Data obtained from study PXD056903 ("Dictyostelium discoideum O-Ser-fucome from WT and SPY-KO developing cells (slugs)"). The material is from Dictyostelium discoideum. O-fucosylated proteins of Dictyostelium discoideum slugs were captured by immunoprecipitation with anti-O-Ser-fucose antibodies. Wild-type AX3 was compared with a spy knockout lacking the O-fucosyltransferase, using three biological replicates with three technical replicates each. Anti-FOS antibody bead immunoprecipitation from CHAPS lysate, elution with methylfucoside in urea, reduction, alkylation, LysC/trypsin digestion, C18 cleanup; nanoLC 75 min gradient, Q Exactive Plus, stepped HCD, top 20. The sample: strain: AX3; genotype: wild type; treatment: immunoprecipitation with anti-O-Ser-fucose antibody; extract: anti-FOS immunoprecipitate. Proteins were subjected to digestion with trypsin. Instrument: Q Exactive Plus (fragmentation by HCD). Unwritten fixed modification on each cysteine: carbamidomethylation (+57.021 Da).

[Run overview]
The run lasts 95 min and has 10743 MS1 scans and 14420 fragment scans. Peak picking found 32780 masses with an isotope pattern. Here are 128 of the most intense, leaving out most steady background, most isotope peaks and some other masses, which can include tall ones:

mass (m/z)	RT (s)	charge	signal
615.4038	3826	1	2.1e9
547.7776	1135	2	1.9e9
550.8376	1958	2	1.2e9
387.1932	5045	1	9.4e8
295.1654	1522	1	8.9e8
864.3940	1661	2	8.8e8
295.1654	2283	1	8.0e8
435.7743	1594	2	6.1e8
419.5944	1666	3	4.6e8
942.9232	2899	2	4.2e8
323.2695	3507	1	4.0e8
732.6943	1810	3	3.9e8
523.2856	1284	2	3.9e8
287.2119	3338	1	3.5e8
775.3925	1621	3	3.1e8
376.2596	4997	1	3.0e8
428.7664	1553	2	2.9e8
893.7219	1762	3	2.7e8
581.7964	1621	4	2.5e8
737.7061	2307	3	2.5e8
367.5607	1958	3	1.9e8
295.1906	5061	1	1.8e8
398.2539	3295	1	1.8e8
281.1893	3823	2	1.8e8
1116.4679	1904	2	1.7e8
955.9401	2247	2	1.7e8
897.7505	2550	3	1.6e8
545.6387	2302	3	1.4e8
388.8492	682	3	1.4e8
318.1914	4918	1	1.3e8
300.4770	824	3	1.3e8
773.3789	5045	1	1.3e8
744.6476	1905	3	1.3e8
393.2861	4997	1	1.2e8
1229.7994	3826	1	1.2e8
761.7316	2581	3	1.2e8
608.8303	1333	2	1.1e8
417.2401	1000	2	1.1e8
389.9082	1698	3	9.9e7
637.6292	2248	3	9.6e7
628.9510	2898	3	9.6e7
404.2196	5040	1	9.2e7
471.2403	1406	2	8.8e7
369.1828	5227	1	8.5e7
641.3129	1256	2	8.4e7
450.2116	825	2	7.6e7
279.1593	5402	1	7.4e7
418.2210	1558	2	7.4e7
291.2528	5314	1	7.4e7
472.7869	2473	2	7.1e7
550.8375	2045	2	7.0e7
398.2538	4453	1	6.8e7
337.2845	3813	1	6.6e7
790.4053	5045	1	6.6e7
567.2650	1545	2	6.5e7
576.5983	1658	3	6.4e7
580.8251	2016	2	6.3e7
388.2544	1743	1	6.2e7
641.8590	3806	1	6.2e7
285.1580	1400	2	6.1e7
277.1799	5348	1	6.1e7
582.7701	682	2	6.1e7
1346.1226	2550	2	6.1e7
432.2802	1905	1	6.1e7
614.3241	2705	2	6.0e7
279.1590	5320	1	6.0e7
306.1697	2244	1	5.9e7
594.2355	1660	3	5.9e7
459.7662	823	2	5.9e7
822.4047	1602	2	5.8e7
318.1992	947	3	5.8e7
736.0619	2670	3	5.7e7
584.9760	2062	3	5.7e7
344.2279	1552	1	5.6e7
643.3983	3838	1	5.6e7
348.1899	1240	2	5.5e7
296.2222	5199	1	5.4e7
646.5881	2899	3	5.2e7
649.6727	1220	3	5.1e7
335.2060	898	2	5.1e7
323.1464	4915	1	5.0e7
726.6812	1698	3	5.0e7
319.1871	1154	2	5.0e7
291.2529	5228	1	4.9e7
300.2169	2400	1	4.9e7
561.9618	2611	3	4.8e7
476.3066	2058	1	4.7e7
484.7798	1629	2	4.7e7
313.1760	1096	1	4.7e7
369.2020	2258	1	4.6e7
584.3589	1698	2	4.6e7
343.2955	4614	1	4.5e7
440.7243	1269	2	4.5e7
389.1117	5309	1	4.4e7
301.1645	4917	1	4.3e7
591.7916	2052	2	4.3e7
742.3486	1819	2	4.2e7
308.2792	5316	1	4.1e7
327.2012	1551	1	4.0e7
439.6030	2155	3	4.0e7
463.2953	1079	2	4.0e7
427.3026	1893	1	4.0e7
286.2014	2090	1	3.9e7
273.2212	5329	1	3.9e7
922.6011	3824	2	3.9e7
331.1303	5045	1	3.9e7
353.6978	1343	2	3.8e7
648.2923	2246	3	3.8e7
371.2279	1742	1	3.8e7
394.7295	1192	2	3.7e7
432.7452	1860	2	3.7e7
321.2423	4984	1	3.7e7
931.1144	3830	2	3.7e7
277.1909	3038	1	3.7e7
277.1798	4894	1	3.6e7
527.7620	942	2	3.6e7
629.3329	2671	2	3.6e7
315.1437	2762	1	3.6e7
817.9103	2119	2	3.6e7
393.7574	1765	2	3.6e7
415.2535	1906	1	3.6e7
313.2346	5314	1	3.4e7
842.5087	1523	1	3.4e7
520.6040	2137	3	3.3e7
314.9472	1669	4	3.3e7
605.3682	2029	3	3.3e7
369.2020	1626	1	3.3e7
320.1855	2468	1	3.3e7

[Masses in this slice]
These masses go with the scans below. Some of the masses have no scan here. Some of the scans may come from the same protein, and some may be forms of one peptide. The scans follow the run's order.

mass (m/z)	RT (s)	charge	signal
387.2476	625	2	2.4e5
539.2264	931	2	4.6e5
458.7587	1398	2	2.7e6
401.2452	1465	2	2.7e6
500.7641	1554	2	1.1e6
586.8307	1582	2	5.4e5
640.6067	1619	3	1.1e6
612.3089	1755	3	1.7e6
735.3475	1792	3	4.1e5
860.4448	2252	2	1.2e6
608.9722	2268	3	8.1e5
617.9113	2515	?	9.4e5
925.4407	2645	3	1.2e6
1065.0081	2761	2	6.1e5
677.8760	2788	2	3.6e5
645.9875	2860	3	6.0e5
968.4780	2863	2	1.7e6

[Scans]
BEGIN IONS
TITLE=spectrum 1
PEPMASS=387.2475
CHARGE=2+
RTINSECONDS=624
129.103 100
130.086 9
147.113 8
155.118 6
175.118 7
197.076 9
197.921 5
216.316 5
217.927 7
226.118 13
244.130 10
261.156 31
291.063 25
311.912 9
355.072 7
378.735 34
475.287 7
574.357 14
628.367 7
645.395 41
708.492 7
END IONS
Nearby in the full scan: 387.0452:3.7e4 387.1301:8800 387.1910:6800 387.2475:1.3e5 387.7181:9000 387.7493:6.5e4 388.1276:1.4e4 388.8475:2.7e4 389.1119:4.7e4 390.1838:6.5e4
Likeliest peptide: KAVTINK (high)
Source protein: Small ribosomal subunit protein uS15 (rps13, Q54PH8)
Peaks accounted for:
- y1-H2O, 129.103
- y1-NH3, 130.086
- y1, 147.113
- y2-NH3, 244.130
- y2, 261.156
- prec-NH3^2, 378.735
- y4, 475.287
- y5, 574.357
- y6-NH3, 628.367
- y6, 645.395

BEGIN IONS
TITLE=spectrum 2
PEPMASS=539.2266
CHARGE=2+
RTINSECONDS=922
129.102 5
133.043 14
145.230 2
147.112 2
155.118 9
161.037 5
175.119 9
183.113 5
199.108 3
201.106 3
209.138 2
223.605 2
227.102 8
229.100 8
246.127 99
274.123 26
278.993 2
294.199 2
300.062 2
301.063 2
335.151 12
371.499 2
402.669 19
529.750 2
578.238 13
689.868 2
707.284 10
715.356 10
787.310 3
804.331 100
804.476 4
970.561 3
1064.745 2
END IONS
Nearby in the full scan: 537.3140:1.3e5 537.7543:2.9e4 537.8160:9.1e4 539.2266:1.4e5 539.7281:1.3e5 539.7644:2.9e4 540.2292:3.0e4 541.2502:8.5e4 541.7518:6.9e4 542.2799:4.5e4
Likeliest peptide: CLPENECR (high)
Source protein: Cofilin-1A (cofA, P0DJ26)
Peaks accounted for:
- a1, 133.043
- y1, 175.119
- internal PE-CO, 199.108
- internal PE, 227.102
- a2, 246.127
- b2, 274.123
- y2, 335.151
- y6^2, 402.669
- y4, 578.238
- y5, 707.284
- y6-NH3, 787.310
- y6, 804.331

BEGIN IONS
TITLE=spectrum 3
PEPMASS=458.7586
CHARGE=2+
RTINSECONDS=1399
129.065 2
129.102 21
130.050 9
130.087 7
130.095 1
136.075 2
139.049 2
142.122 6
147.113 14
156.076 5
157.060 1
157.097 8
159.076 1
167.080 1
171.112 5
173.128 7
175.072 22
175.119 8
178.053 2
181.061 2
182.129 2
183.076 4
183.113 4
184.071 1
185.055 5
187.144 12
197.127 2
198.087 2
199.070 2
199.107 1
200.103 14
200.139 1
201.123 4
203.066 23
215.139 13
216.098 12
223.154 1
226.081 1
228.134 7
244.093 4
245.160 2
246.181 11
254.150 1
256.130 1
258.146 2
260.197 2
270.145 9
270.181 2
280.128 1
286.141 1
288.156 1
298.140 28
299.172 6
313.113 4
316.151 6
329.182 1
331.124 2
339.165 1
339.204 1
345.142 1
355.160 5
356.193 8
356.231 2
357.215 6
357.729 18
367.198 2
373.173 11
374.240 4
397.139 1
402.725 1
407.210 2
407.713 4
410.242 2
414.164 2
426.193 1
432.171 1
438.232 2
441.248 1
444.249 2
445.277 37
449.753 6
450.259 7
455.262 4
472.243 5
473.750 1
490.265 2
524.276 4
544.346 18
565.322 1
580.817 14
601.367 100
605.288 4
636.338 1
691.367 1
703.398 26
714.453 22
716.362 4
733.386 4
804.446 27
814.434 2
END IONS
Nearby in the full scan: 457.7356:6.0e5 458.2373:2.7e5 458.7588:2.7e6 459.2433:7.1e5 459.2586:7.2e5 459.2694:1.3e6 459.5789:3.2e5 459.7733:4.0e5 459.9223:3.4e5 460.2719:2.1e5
Likeliest peptide: DSLGVAQVK (high)
Source protein: Small ribosomal subunit protein uS15 (rps13, Q54PH8)
Peaks accounted for:
- y1-H2O, 129.102
- y1-NH3, 130.087
- y1, 147.113
- internal GV, 157.097
- internal LG, 171.112
- internal SL-CO, 173.128
- a2, 175.072
- internal SL-H2O, 183.113
- b2-H2O, 185.055
- internal AQ, 200.103
- internal QV-CO, 200.139
- internal SL, 201.123
- b2, 203.066
- internal QV, 228.134
- y2, 246.181
- internal SLG, 258.146
- internal LGV, 270.181
- a3, 288.156
- b3-H2O, 298.140
- internal VAQ, 299.172
- b3, 316.151
- b4-H2O, 355.160
- internal GVAQ, 356.193
- y3-H2O, 356.231
- y3-NH3, 357.215
- y7^2, 357.729
- b4, 373.173
- y3, 374.240
- a5, 444.249
- y4, 445.277
- prec-H2O^2, 449.753
- b5, 472.243
- y5, 544.346
- y6, 601.367
- y7, 714.453

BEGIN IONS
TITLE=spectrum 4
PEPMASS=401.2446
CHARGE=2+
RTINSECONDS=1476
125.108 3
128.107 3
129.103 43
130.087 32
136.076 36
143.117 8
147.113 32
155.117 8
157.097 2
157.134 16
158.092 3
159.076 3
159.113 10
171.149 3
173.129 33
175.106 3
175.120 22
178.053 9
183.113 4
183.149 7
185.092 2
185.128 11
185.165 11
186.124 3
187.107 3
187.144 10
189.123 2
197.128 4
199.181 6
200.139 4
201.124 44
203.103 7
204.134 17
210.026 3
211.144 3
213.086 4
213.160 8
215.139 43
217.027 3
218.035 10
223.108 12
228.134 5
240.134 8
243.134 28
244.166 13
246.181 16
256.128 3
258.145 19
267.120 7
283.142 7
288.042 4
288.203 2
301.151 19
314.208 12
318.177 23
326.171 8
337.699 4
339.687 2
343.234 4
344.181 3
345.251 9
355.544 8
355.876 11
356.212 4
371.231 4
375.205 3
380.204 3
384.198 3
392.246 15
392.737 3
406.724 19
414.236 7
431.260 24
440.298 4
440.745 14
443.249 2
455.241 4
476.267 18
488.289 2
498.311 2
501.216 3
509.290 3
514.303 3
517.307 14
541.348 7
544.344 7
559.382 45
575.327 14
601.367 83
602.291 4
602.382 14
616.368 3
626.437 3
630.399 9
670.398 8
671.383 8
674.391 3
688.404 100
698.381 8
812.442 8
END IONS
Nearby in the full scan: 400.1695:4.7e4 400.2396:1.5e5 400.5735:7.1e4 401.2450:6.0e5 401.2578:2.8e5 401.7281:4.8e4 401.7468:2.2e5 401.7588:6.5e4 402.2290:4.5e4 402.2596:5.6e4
Likeliest peptide: LSGLLNGK (high)
Source protein: Uncharacterized protein (DDB_G0287863, Q54JT4)
Peaks accounted for:
- y1-H2O, 129.103
- y1-NH3, 130.087
- y1, 147.113
- a2, 173.129
- b2-H2O, 183.113
- y2-H2O, 186.124
- y2-NH3, 187.107
- internal LN-CO, 200.139
- b2, 201.124
- y2, 204.134
- internal LN, 228.134
- b3-H2O, 240.134
- b3, 258.145
- y3-NH3, 301.151
- y3, 318.177
- a4, 343.234
- b4, 371.231
- prec-H2O^2, 392.246
- prec-NH3^2, 392.737
- y4-NH3, 414.236
- y4, 431.260
- y5, 544.344
- y6, 601.367
- y7, 688.404

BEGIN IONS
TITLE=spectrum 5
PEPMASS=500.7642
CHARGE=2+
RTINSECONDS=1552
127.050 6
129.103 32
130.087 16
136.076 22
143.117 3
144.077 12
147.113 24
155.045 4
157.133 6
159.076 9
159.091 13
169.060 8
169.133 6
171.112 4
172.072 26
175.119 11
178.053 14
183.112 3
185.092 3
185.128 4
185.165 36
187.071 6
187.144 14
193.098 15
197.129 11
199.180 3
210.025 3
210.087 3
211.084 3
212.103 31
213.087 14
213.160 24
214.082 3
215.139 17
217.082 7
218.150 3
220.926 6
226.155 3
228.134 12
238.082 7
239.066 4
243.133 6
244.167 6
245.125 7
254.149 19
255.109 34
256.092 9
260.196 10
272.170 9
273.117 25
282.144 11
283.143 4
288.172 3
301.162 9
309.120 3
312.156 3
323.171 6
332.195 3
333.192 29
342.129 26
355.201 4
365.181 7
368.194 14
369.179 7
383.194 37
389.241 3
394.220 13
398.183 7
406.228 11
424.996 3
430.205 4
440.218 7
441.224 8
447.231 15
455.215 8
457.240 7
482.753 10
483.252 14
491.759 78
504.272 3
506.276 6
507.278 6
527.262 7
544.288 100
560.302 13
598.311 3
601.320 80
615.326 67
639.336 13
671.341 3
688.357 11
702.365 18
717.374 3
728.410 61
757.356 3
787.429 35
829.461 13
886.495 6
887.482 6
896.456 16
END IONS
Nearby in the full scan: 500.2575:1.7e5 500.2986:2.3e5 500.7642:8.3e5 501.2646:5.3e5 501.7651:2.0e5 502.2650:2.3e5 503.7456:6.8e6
Likeliest peptide: NGTLAPNWK (high)
Source protein: Small ribosomal subunit protein uS15 (rps13, Q54PH8)
Peaks accounted for:
- y1-H2O, 129.103
- y1-NH3, 130.087
- a2, 144.077
- y1, 147.113
- b2-NH3, 155.045
- internal LA-CO, 157.133
- internal GT, 159.076
- imm. W, 159.091
- b2, 172.072
- internal LA, 185.128
- internal TL-CO, 187.144
- internal TL-H2O, 197.129
- internal PN, 212.103
- internal TL, 215.139
- a3, 245.125
- b3-H2O, 255.109
- b3-NH3, 256.092
- b3, 273.117
- y2, 333.192
- b4-H2O, 368.194
- b4-NH3, 369.179
- internal PNW, 398.183
- y7-H2O^2, 406.228
- y3-NH3, 430.205
- b5-NH3, 440.218
- y3, 447.231
- b5, 457.240
- prec-H2O^2, 491.759
- y4-NH3, 527.262
- y4, 544.288
- y5, 615.326
- y6, 728.410
- y7, 829.461

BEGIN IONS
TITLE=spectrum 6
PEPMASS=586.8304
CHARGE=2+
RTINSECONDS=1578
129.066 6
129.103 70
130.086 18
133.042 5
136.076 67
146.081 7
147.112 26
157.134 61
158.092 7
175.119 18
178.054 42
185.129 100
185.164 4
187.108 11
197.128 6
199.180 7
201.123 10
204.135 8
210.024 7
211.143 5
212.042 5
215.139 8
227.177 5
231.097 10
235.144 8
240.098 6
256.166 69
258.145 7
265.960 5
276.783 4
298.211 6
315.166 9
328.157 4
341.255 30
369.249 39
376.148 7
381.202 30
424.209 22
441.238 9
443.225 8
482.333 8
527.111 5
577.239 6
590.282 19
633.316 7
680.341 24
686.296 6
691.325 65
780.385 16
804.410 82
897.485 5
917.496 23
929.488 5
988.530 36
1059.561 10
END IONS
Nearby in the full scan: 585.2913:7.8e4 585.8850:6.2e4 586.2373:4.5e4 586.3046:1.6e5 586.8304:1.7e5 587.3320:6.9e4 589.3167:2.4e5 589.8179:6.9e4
Likeliest peptide: IAAIITEEQGK (high)
Source protein: Probable methylmalonate-semialdehyde/malonate-semialdehyde dehydrogenase [acylating], mitochondrial (mmsdh, Q54I10)
Peaks accounted for:
- y1-H2O, 129.103
- y1-NH3, 130.086
- y1, 147.112
- a2, 157.134
- b2, 185.129
- y2-NH3, 187.108
- internal IT-H2O, 197.128
- internal II-CO, 199.180
- y2, 204.135
- internal IT, 215.139
- internal II, 227.177
- internal TE, 231.097
- b3, 256.166
- internal AII, 298.211
- y3-NH3, 315.166
- a4, 341.255
- b4, 369.249
- y4-H2O, 443.225
- b5, 482.333
- y5, 590.282
- y6, 691.325
- y7, 804.410
- y8, 917.496
- y9, 988.530
- y10, 1059.561

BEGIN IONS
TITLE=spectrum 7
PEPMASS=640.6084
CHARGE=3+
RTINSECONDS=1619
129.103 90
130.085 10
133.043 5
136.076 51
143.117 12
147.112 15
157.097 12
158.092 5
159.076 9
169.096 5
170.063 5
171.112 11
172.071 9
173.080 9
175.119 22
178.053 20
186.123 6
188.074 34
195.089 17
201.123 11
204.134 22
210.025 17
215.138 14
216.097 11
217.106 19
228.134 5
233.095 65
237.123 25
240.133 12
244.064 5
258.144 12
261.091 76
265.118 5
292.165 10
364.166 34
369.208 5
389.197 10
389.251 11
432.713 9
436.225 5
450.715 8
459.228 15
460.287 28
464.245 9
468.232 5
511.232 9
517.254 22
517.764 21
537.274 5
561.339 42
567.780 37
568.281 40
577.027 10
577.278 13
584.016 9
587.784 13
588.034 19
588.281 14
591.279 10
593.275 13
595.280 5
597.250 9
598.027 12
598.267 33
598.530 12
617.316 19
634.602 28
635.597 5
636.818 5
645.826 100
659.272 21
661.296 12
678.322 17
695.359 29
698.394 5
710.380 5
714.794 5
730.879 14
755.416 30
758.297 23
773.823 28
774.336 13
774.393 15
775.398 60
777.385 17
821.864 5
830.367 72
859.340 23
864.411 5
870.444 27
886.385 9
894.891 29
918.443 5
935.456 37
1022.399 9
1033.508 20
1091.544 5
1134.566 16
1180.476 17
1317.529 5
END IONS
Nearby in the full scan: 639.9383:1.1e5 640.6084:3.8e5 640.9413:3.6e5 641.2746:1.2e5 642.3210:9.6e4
Likeliest peptide: MEITQHGTYTCSFCGK (high)
Source protein: Large ribosomal subunit protein eL43 (rpl37A, Q54UG4)
Peaks accounted for:
- y1-H2O, 129.103
- y1-NH3, 130.085
- imm. C(cam), 133.043
- imm. Y, 136.076
- y1, 147.112
- y2-H2O, 186.123
- y2, 204.134
- a2, 233.095
- b2, 261.091
- y3, 364.166
- y4, 511.232
- y5, 598.267
- prec-H2O^3, 634.602
- y11^2, 659.272
- y12-NH3^2, 714.794
- y6, 758.297
- y13^2, 773.823
- y14^2, 830.367
- y7, 859.340
- y15-NH3^2, 886.385
- y15^2, 894.891
- y8, 1022.399
- y10, 1180.476
- y11, 1317.529

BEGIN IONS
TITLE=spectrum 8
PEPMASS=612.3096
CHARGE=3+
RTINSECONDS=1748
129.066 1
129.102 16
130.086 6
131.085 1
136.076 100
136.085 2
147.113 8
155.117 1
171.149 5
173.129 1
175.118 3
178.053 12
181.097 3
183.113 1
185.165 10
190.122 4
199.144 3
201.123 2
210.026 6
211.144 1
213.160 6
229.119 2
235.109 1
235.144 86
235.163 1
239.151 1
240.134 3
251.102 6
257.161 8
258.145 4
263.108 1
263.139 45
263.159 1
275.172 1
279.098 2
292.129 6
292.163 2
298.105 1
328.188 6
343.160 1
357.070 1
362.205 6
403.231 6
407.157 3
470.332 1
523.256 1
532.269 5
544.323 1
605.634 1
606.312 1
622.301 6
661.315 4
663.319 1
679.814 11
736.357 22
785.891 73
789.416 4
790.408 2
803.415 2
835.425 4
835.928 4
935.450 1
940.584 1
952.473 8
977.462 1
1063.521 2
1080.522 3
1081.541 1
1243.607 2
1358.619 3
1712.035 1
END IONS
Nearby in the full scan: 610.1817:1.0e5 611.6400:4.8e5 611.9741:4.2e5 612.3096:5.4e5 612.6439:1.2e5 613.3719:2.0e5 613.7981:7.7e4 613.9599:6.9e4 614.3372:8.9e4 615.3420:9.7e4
Likeliest peptide: YVVLDYQYKEEGAQK picked at isotope +2 (high)
Source protein: Cofilin-1A (cofA, P0DJ26)
Peaks accounted for:
- internal GA, 129.066
- y1-H2O, 129.102
- y1-NH3, 130.086
- imm. Y, 136.076
- y1, 147.113
- internal VV-CO, 171.149
- internal VL-CO, 185.165
- internal VV, 199.144
- internal LD-CO, 201.123
- internal VL, 213.160
- internal LD, 229.119
- a2, 235.144
- internal DY-CO, 251.102
- y2-H2O, 257.161
- y2-NH3, 258.145
- b2, 263.139
- y2, 275.172
- internal DY, 279.098
- internal YQ, 292.129
- internal YK, 292.163
- internal VLD, 328.188
- b3, 362.205
- y4, 403.231
- internal DYQ, 407.157
- y5, 532.269
- prec-H2O^3, 605.634
- y10^2, 622.301
- y6, 661.315
- y11^2, 679.814
- y12^2, 736.357
- y13^2, 785.891
- y7, 789.416
- y14^2, 835.425
- y14^2 13C, 835.928
- y8-NH3, 935.450
- y8, 952.473
- y9, 1080.522
- y10, 1243.607
- y11, 1358.619

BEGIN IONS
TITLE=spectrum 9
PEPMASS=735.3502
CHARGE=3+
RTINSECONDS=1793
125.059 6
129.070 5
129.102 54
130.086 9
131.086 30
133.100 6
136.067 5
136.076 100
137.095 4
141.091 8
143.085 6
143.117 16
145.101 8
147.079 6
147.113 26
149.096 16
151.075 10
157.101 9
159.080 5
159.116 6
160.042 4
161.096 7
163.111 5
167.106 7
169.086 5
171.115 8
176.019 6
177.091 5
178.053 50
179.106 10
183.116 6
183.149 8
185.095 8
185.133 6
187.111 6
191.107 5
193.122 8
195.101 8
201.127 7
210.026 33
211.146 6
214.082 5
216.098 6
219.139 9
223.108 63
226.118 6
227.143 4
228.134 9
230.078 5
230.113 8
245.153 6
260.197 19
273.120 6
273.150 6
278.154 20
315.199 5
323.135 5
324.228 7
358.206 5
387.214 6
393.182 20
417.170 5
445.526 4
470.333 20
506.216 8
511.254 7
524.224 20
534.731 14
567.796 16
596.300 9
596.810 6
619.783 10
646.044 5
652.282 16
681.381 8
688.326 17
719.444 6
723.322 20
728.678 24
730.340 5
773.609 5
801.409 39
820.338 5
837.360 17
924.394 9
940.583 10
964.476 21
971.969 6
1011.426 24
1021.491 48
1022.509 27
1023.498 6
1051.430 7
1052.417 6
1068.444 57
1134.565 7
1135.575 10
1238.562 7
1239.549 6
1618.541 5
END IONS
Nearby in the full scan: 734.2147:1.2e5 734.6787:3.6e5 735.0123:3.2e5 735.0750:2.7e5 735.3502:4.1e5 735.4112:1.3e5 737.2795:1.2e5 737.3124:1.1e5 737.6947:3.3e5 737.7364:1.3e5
Likeliest peptide: KTQTDNIYGIGSSNAQMDMK picked at isotope +2 (fairly high)
Source protein: Uncharacterized protein (DDB_G0287863, Q54JT4)
Peaks accounted for:
- y1-H2O, 129.102
- y1-NH3, 130.086
- imm. Y, 136.076
- internal GI-CO, 143.117
- y1, 147.113
- internal GI, 171.115
- internal NI, 228.134
- internal DN, 230.078
- internal TQ, 230.113
- internal SNA, 273.120
- y2, 278.154
- b3, 358.206
- y3, 393.182
- y9^2, 506.216
- b9^2, 511.254
- y4, 524.224
- y10^2, 534.731
- b10^2, 567.796
- b11^2, 596.300
- y12^2, 619.783
- y5, 652.282
- b6, 688.326
- y6, 723.322
- prec-H2O^3, 728.678
- b7, 801.409
- y7-NH3, 820.338
- y7, 837.360
- y8, 924.394
- b8, 964.476
- y9, 1011.426
- b9, 1021.491
- y10-NH3, 1051.430
- y10, 1068.444
- b10, 1134.565
- b10 13C, 1135.575
- y12, 1238.562

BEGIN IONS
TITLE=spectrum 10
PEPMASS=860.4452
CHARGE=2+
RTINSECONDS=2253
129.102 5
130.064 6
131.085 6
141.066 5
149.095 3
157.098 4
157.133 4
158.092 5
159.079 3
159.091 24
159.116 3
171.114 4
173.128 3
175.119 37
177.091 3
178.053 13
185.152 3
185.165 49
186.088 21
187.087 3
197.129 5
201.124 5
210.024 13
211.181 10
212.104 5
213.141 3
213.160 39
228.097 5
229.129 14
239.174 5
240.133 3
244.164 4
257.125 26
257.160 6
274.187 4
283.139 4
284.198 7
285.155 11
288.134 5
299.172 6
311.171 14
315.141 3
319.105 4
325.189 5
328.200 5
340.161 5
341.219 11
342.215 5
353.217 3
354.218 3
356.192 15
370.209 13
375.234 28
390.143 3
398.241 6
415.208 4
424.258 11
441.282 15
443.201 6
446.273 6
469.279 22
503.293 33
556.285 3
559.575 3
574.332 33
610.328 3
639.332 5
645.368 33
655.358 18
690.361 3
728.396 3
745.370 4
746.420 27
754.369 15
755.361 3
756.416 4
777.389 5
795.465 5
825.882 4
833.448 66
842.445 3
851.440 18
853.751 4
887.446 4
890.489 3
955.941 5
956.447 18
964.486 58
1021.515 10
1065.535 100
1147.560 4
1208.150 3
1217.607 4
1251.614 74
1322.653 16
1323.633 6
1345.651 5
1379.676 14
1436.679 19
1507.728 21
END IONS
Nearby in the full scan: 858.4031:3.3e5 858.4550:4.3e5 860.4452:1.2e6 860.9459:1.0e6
Likeliest peptide: VLAGGAWTMSTAAGATVR (high)
Source protein: Large ribosomal subunit protein eL43 (rpl37A, Q54UG4)
Peaks accounted for:
- y1-NH3, 158.092
- imm. W, 159.091
- internal TV-CO, 173.128
- y1, 175.119
- a2, 185.165
- internal AGG, 186.088
- internal TV, 201.124
- b2, 213.160
- internal AGGA, 257.125
- y2-NH3, 257.160
- y2, 274.187
- b3, 284.198
- internal WT, 288.134
- internal LAGG, 299.172
- b4, 341.219
- y3, 375.234
- b5, 398.241
- a6, 441.282
- y4, 446.273
- b6, 469.279
- y5, 503.293
- y6, 574.332
- y7, 645.368
- b7, 655.358
- y8-H2O, 728.396
- y16-H2O^2, 745.370
- y8, 746.420
- y16^2, 754.369
- y9, 833.448
- prec-H2O^2, 851.440
- b9, 887.446
- y10, 964.486
- y11, 1065.535
- b13, 1217.607
- y12, 1251.614
- y13, 1322.653
- b15, 1345.651
- y14, 1379.676
- y15, 1436.679
- y16, 1507.728

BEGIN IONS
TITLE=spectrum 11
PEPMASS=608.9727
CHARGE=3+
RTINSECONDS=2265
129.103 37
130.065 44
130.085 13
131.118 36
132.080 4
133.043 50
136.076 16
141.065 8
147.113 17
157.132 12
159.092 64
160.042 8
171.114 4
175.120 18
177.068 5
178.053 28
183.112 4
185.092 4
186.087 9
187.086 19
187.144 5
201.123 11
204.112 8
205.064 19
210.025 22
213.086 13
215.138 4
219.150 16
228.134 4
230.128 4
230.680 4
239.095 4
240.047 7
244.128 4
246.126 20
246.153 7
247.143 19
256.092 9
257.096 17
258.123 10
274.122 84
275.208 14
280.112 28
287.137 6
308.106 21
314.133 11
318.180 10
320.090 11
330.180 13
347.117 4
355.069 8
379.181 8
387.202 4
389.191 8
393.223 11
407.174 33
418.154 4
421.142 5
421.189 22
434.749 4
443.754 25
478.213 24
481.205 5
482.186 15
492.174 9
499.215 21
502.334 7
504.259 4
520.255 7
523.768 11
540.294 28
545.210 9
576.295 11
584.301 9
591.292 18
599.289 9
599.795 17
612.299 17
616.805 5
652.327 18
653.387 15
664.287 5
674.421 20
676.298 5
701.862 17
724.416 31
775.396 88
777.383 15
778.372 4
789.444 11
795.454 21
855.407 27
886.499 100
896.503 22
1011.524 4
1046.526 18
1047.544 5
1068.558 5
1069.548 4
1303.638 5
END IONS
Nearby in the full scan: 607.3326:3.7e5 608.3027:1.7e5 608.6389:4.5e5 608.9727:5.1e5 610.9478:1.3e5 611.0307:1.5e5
Likeliest peptide: ICFVAWCPDTANIKK picked at isotope +2 (high)
Source protein: Cofilin-1A (cofA, P0DJ26)
Peaks accounted for:
- y1-H2O, 129.103
- y1-NH3, 130.085
- imm. C(cam), 133.043
- y1, 147.113
- imm. W, 159.092
- a2, 246.126
- b2, 274.122
- y2, 275.208
- internal TAN, 287.137
- internal PDT, 314.133
- internal FVA, 318.180
- internal CFV, 407.174
- internal AWC, 418.154
- b3, 421.189
- y8-H2O^2, 434.749
- y8^2, 443.754
- internal CFVA, 478.213
- internal PDTAN, 499.215
- y4, 502.334
- internal FVAW, 504.259
- b4, 520.255
- y9^2, 523.768
- b5, 591.292
- internal PDTANI, 612.299
- y10^2, 616.805
- y11^2, 652.327
- y6, 674.421
- y12^2, 701.862
- y13^2, 775.396
- b6, 777.383
- y7, 789.444
- y14^2, 855.407
- y8, 886.499
- y9, 1046.526
- y11, 1303.638

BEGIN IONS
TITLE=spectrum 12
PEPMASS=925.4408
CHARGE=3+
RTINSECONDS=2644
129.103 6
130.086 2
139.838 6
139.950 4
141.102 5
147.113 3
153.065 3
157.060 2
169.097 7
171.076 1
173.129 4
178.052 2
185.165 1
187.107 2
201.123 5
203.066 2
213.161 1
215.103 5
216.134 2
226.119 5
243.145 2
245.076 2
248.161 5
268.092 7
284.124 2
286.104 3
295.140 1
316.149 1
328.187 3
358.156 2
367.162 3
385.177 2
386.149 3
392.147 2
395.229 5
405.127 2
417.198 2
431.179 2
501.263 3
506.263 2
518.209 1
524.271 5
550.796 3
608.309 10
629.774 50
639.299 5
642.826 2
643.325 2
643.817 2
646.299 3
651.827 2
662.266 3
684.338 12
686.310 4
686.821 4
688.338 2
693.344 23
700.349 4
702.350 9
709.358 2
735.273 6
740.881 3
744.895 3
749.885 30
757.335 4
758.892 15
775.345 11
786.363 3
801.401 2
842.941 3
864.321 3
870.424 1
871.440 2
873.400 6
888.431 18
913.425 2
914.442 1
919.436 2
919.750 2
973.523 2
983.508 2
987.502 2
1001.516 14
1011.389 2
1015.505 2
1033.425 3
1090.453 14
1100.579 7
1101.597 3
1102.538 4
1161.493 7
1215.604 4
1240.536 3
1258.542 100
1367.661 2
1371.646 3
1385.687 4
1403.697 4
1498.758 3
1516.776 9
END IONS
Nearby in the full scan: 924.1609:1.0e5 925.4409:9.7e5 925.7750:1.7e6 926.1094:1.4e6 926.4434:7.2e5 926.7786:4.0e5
Likeliest peptide: ISDDSKEIIVDSTLPAGCSFDEFTK (high)
Source protein: Cofilin-1A (cofA, P0DJ26)
Peaks accounted for:
- y1-H2O, 129.103
- y1-NH3, 130.086
- internal PA-CO, 141.102
- y1, 147.113
- internal PA, 169.097
- a2, 173.129
- internal IV-CO, 185.165
- internal VD-CO, 187.107
- b2, 201.123
- internal SD, 203.066
- internal IV, 213.161
- internal VD, 215.103
- internal SK, 216.134
- internal PAG, 226.119
- internal DE, 245.076
- y2, 248.161
- b3, 316.149
- internal IVD, 328.187
- y6-NH3^2, 385.177
- internal PAGC, 386.149
- internal FDE, 392.147
- y3, 395.229
- internal SDDS, 405.127
- internal DSTL, 417.198
- b4, 431.179
- b9^2, 501.263
- y4-H2O, 506.263
- b5, 518.209
- y4, 524.271
- b10^2, 550.796
- b11^2, 608.309
- y11^2, 629.774
- y5, 639.299
- b12-H2O^2, 642.826
- b12-H2O^2 13C, 643.325
- b6, 646.299
- b12^2, 651.827
- y12^2, 686.310
- b13-H2O^2, 693.344
- b13^2, 702.350
- b14-H2O^2, 749.885
- b7-H2O, 757.335
- b14^2, 758.892
- b7, 775.345
- y6, 786.363
- b16^2, 842.941
- b8-H2O, 870.424
- b17^2, 871.440
- y7, 873.400
- b8, 888.431
- prec-H2O^3, 919.436
- a9, 973.523
- b9-H2O, 983.508
- b9, 1001.516
- y8, 1033.425
- y9, 1090.453
- b10, 1100.579
- y10, 1161.493
- b11, 1215.604
- y11-H2O, 1240.536
- y11, 1258.542
- b13-H2O, 1385.687
- b13, 1403.697
- b14-H2O, 1498.758
- b14, 1516.776

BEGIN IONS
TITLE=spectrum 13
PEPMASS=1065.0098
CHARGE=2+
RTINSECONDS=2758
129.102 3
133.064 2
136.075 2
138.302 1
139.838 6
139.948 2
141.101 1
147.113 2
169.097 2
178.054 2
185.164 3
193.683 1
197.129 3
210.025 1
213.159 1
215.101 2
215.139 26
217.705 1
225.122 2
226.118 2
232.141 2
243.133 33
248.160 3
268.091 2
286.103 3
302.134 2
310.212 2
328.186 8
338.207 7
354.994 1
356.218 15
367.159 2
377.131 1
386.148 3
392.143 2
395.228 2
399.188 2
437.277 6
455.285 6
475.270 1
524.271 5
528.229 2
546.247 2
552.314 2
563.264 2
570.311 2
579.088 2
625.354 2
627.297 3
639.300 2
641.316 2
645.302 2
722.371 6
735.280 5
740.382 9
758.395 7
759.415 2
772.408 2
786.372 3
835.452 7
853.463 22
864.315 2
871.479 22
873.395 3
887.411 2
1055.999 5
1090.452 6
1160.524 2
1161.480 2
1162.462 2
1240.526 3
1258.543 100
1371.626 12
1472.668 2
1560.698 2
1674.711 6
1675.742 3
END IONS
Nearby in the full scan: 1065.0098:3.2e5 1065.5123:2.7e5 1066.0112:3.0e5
Against scan 12, this peptide measures about 645.30 Da lighter. Shared peaks include that scan's y3, y4, y5, y6, y7, y9, y10 and y11. Moved by the same mass: that scan's b8 to 243.133 (b2 here), b9 to 356.218 (b3 here), b10 to 455.285 (b4 here), b11 to 570.311 (b5 here), b13 to 758.395 (b7 here).
Likeliest peptide: EIIVDSTLPAGCSFDEFTK (high)
Source protein: Cofilin-1A (cofA, P0DJ26)
Peaks accounted for:
- y1-H2O, 129.102
- internal PA-CO, 141.101
- y1, 147.113
- internal PA, 169.097
- internal IV-CO, 185.164
- internal IV, 213.159
- internal VD, 215.101
- a2, 215.139
- b2-H2O, 225.122
- internal PAG, 226.118
- b2, 243.133
- y2, 248.160
- internal VDS, 302.134
- internal IVD, 328.186
- b3-H2O, 338.207
- b3, 356.218
- internal PAGC, 386.148
- internal FDE, 392.143
- y3, 395.228
- b4-H2O, 437.277
- b4, 455.285
- y4, 524.271
- b5, 570.311
- y5, 639.300
- b7-H2O, 740.382
- b7, 758.395
- y6, 786.372
- b8-H2O, 853.463
- b8, 871.479
- y7, 873.395
- y16^2, 887.411
- prec-H2O^2, 1055.999
- y9, 1090.452
- y10, 1161.480
- y11-H2O, 1240.526
- y11, 1258.543
- y12, 1371.626
- y13, 1472.668
- y15, 1674.711

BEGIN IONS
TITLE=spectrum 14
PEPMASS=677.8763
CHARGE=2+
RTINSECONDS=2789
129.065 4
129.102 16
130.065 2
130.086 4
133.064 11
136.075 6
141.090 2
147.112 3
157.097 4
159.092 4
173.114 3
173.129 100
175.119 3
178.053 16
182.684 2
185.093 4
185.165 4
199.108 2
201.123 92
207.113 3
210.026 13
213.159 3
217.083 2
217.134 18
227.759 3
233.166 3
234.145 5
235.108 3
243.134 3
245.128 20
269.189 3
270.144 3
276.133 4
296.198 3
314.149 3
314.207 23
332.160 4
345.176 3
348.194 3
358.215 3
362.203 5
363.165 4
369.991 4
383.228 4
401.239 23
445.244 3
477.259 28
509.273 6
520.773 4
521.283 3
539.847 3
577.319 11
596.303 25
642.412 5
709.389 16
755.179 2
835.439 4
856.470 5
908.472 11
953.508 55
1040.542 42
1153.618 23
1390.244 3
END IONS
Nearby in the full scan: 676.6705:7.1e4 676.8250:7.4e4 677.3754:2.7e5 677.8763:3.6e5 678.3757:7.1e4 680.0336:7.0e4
Likeliest peptide: SIISPFISFQSK picked at isotope +1 (high)
Source protein: Guanylate kinase (guk1, Q54XF2)
Peaks accounted for:
- y1-H2O, 129.102
- y1-NH3, 130.086
- y1, 147.112
- internal SP-CO, 157.097
- a2, 173.129
- internal SP, 185.093
- b2, 201.123
- internal SF-CO, 207.113
- internal PF-CO, 217.134
- y2, 234.145
- internal SF, 235.108
- internal PF, 245.128
- internal FQ, 276.133
- b3-H2O, 296.198
- internal SPF-H2O, 314.149
- b3, 314.207
- internal SPF, 332.160
- y3-NH3, 345.176
- internal FIS, 348.194
- internal PFI, 358.215
- y3, 362.203
- internal SFQ, 363.165
- b4-H2O, 383.228
- b4, 401.239
- internal ISPF, 445.244
- y8^2, 477.259
- y4, 509.273
- y9^2, 520.773
- y10^2, 577.319
- y5, 596.303
- y6, 709.389
- y8, 953.508
- y9, 1040.542
- y10, 1153.618

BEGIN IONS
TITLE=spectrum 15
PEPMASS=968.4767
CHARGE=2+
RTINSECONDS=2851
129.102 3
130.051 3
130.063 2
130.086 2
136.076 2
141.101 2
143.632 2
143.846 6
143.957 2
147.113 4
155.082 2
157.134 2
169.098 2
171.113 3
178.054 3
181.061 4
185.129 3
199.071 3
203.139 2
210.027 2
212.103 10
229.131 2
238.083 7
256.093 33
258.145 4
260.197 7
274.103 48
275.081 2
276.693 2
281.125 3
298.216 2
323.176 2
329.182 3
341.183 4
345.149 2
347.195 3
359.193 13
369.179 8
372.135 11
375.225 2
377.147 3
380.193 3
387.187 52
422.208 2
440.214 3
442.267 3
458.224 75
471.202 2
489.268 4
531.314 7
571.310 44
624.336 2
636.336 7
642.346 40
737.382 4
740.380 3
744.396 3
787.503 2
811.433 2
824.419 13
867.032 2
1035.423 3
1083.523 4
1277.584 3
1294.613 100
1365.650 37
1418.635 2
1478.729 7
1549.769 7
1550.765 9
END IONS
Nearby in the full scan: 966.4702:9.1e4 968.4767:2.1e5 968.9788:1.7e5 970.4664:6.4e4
Likeliest peptide: [+42.0106]-SSGIALAPNCVSTFNDLK (high)
Source protein: Cofilin-1A (cofA, P0DJ26)
Peaks accounted for:
- y1-H2O, 129.102
- b1, 130.051
- y1-NH3, 130.086
- internal AP-CO, 141.101
- y1, 147.113
- internal IA-CO, 157.134
- internal AP, 169.098
- internal GI, 171.113
- internal IA, 185.129
- b2-H2O, 199.071
- internal PN, 212.103
- b3-H2O, 256.093
- internal SGI, 258.145
- y2, 260.197
- b3, 274.103
- internal NC, 275.081
- internal IAL, 298.216
- internal SGIA, 329.182
- a4, 359.193
- b4-H2O, 369.179
- internal PNC, 372.135
- y3, 375.225
- internal FND, 377.147
- b4, 387.187
- b5-H2O, 440.214
- b5, 458.224
- internal PNCV, 471.202
- y4, 489.268
- b6, 571.310
- b7-H2O, 624.336
- y5, 636.336
- b7, 642.346
- y6, 737.382
- y7, 824.419
- y9, 1083.523
- y11-NH3, 1277.584
- y11, 1294.613
- y12, 1365.650
- y13, 1478.729
- y14, 1549.769
- y14 13C, 1550.765

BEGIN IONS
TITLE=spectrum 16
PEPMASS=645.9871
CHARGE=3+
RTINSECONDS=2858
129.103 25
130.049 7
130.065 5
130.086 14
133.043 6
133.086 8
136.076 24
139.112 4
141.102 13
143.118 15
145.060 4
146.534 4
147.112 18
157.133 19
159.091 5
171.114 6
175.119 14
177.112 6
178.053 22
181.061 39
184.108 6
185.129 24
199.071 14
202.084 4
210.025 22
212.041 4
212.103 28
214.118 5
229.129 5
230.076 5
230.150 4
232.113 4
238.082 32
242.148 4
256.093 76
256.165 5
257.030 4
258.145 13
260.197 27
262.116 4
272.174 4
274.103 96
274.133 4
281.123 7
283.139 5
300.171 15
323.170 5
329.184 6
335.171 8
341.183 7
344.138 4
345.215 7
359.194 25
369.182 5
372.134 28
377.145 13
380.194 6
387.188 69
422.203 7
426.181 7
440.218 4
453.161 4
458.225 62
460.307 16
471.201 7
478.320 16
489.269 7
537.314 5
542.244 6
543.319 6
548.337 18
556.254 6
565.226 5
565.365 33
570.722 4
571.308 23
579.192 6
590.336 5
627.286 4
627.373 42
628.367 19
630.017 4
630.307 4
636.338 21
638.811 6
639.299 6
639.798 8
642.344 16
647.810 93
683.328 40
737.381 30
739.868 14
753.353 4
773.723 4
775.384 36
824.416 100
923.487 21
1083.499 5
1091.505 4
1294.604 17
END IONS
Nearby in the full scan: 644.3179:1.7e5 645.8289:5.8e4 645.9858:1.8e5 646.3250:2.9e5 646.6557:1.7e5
Same neutral mass as scan 15, in a different charge state and at about the same time. Shared peaks include scan 15's y1, y2, y4, y5, y6, y7, y9 and y11.
Likeliest peptide: [+42.0106]-SSGIALAPNCVSTFNDLK (high)
Source protein: Cofilin-1A (cofA, P0DJ26)
Peaks accounted for:
- y1-H2O, 129.103
- b1, 130.049
- y1-NH3, 130.086
- imm. C(cam), 133.043
- internal GI-CO, 143.118
- internal SG, 145.060
- y1, 147.112
- internal IA-CO, 157.133
- internal GI, 171.114
- internal PN-CO, 184.108
- internal IA, 185.129
- b2-H2O, 199.071
- internal ND-CO, 202.084
- internal PN, 212.103
- internal ND, 230.076
- internal GIA, 242.148
- b3-H2O, 256.093
- internal ALA, 256.165
- internal SGI, 258.145
- y2, 260.197
- internal FN, 262.116
- b3, 274.103
- internal APN, 283.139
- internal SGIA, 329.184
- a4, 359.194
- b4-H2O, 369.182
- internal PNC, 372.134
- internal FND, 377.145
- b4, 387.188
- b5-H2O, 440.218
- b5, 458.225
- internal PNCV, 471.201
- y4, 489.269
- b6, 571.308
- y5, 636.338
- y11-H2O^2, 638.811
- y11-NH3^2, 639.299
- y11-NH3^2 13C, 639.798
- b7, 642.344
- y11^2, 647.810
- y12^2, 683.328
- y6, 737.381
- y13^2, 739.868
- y14^2, 775.384
- y7, 824.416
- y8, 923.487
- y9, 1083.499
- y11, 1294.604

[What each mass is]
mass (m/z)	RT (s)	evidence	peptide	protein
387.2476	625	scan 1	KAVTINK	rps13
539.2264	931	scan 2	CLPENECR	cofA
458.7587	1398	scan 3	DSLGVAQVK	rps13
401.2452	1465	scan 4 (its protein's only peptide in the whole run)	LSGLLNGK	Uncharacterized protein (Q54JT4) (rests on one peptide)
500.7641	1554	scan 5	NGTLAPNWK	rps13
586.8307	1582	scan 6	IAAIITEEQGK	mmsdh
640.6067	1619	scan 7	MEITQHGTYTCSFCGK	rpl37A
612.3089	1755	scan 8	YVVLDYQYKEEGAQK picked at isotope +2	cofA
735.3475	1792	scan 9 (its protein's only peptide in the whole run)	KTQTDNIYGIGSSNAQMDMK picked at isotope +2	Uncharacterized protein (Q54JT4) (rests on one peptide)
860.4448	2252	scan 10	VLAGGAWTMSTAAGATVR	rpl37A
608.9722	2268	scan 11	ICFVAWCPDTANIKK picked at isotope +2	cofA
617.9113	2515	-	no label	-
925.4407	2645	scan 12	ISDDSKEIIVDSTLPAGCSFDEFTK	cofA
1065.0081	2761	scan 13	EIIVDSTLPAGCSFDEFTK	cofA
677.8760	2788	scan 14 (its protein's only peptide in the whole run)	SIISPFISFQSK picked at isotope +1	guk1 (rests on one peptide)
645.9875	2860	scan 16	[+42.0106]-SSGIALAPNCVSTFNDLK	cofA
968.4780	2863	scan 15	[+42.0106]-SSGIALAPNCVSTFNDLK	cofA

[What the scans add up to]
- Scans 1, 3 and 5: 3 peptides of Small ribosomal subunit protein uS15 (rps13, Q54PH8). These scans cover residues 56-64, 94-100 and 132-140 of its 151 residues.
- Scans 2, 8, 11, 12, 13, 15 and 16: 6 peptides of Cofilin-1A (cofA, P0DJ26). These scans cover residues 2-19, 31-78 and 81-95 of its 137 residues.
- Scans 4 and 9: 2 peptides of Uncharacterized protein (DDB_G0287863, Q54JT4). These scans cover residues 97-104 and 155-174 of its 1929 residues.
- Scans 7 and 10: 2 peptides of Large ribosomal subunit protein eL43 (rpl37A, Q54UG4). These scans cover residues 29-44 and 63-80 of its 91 residues.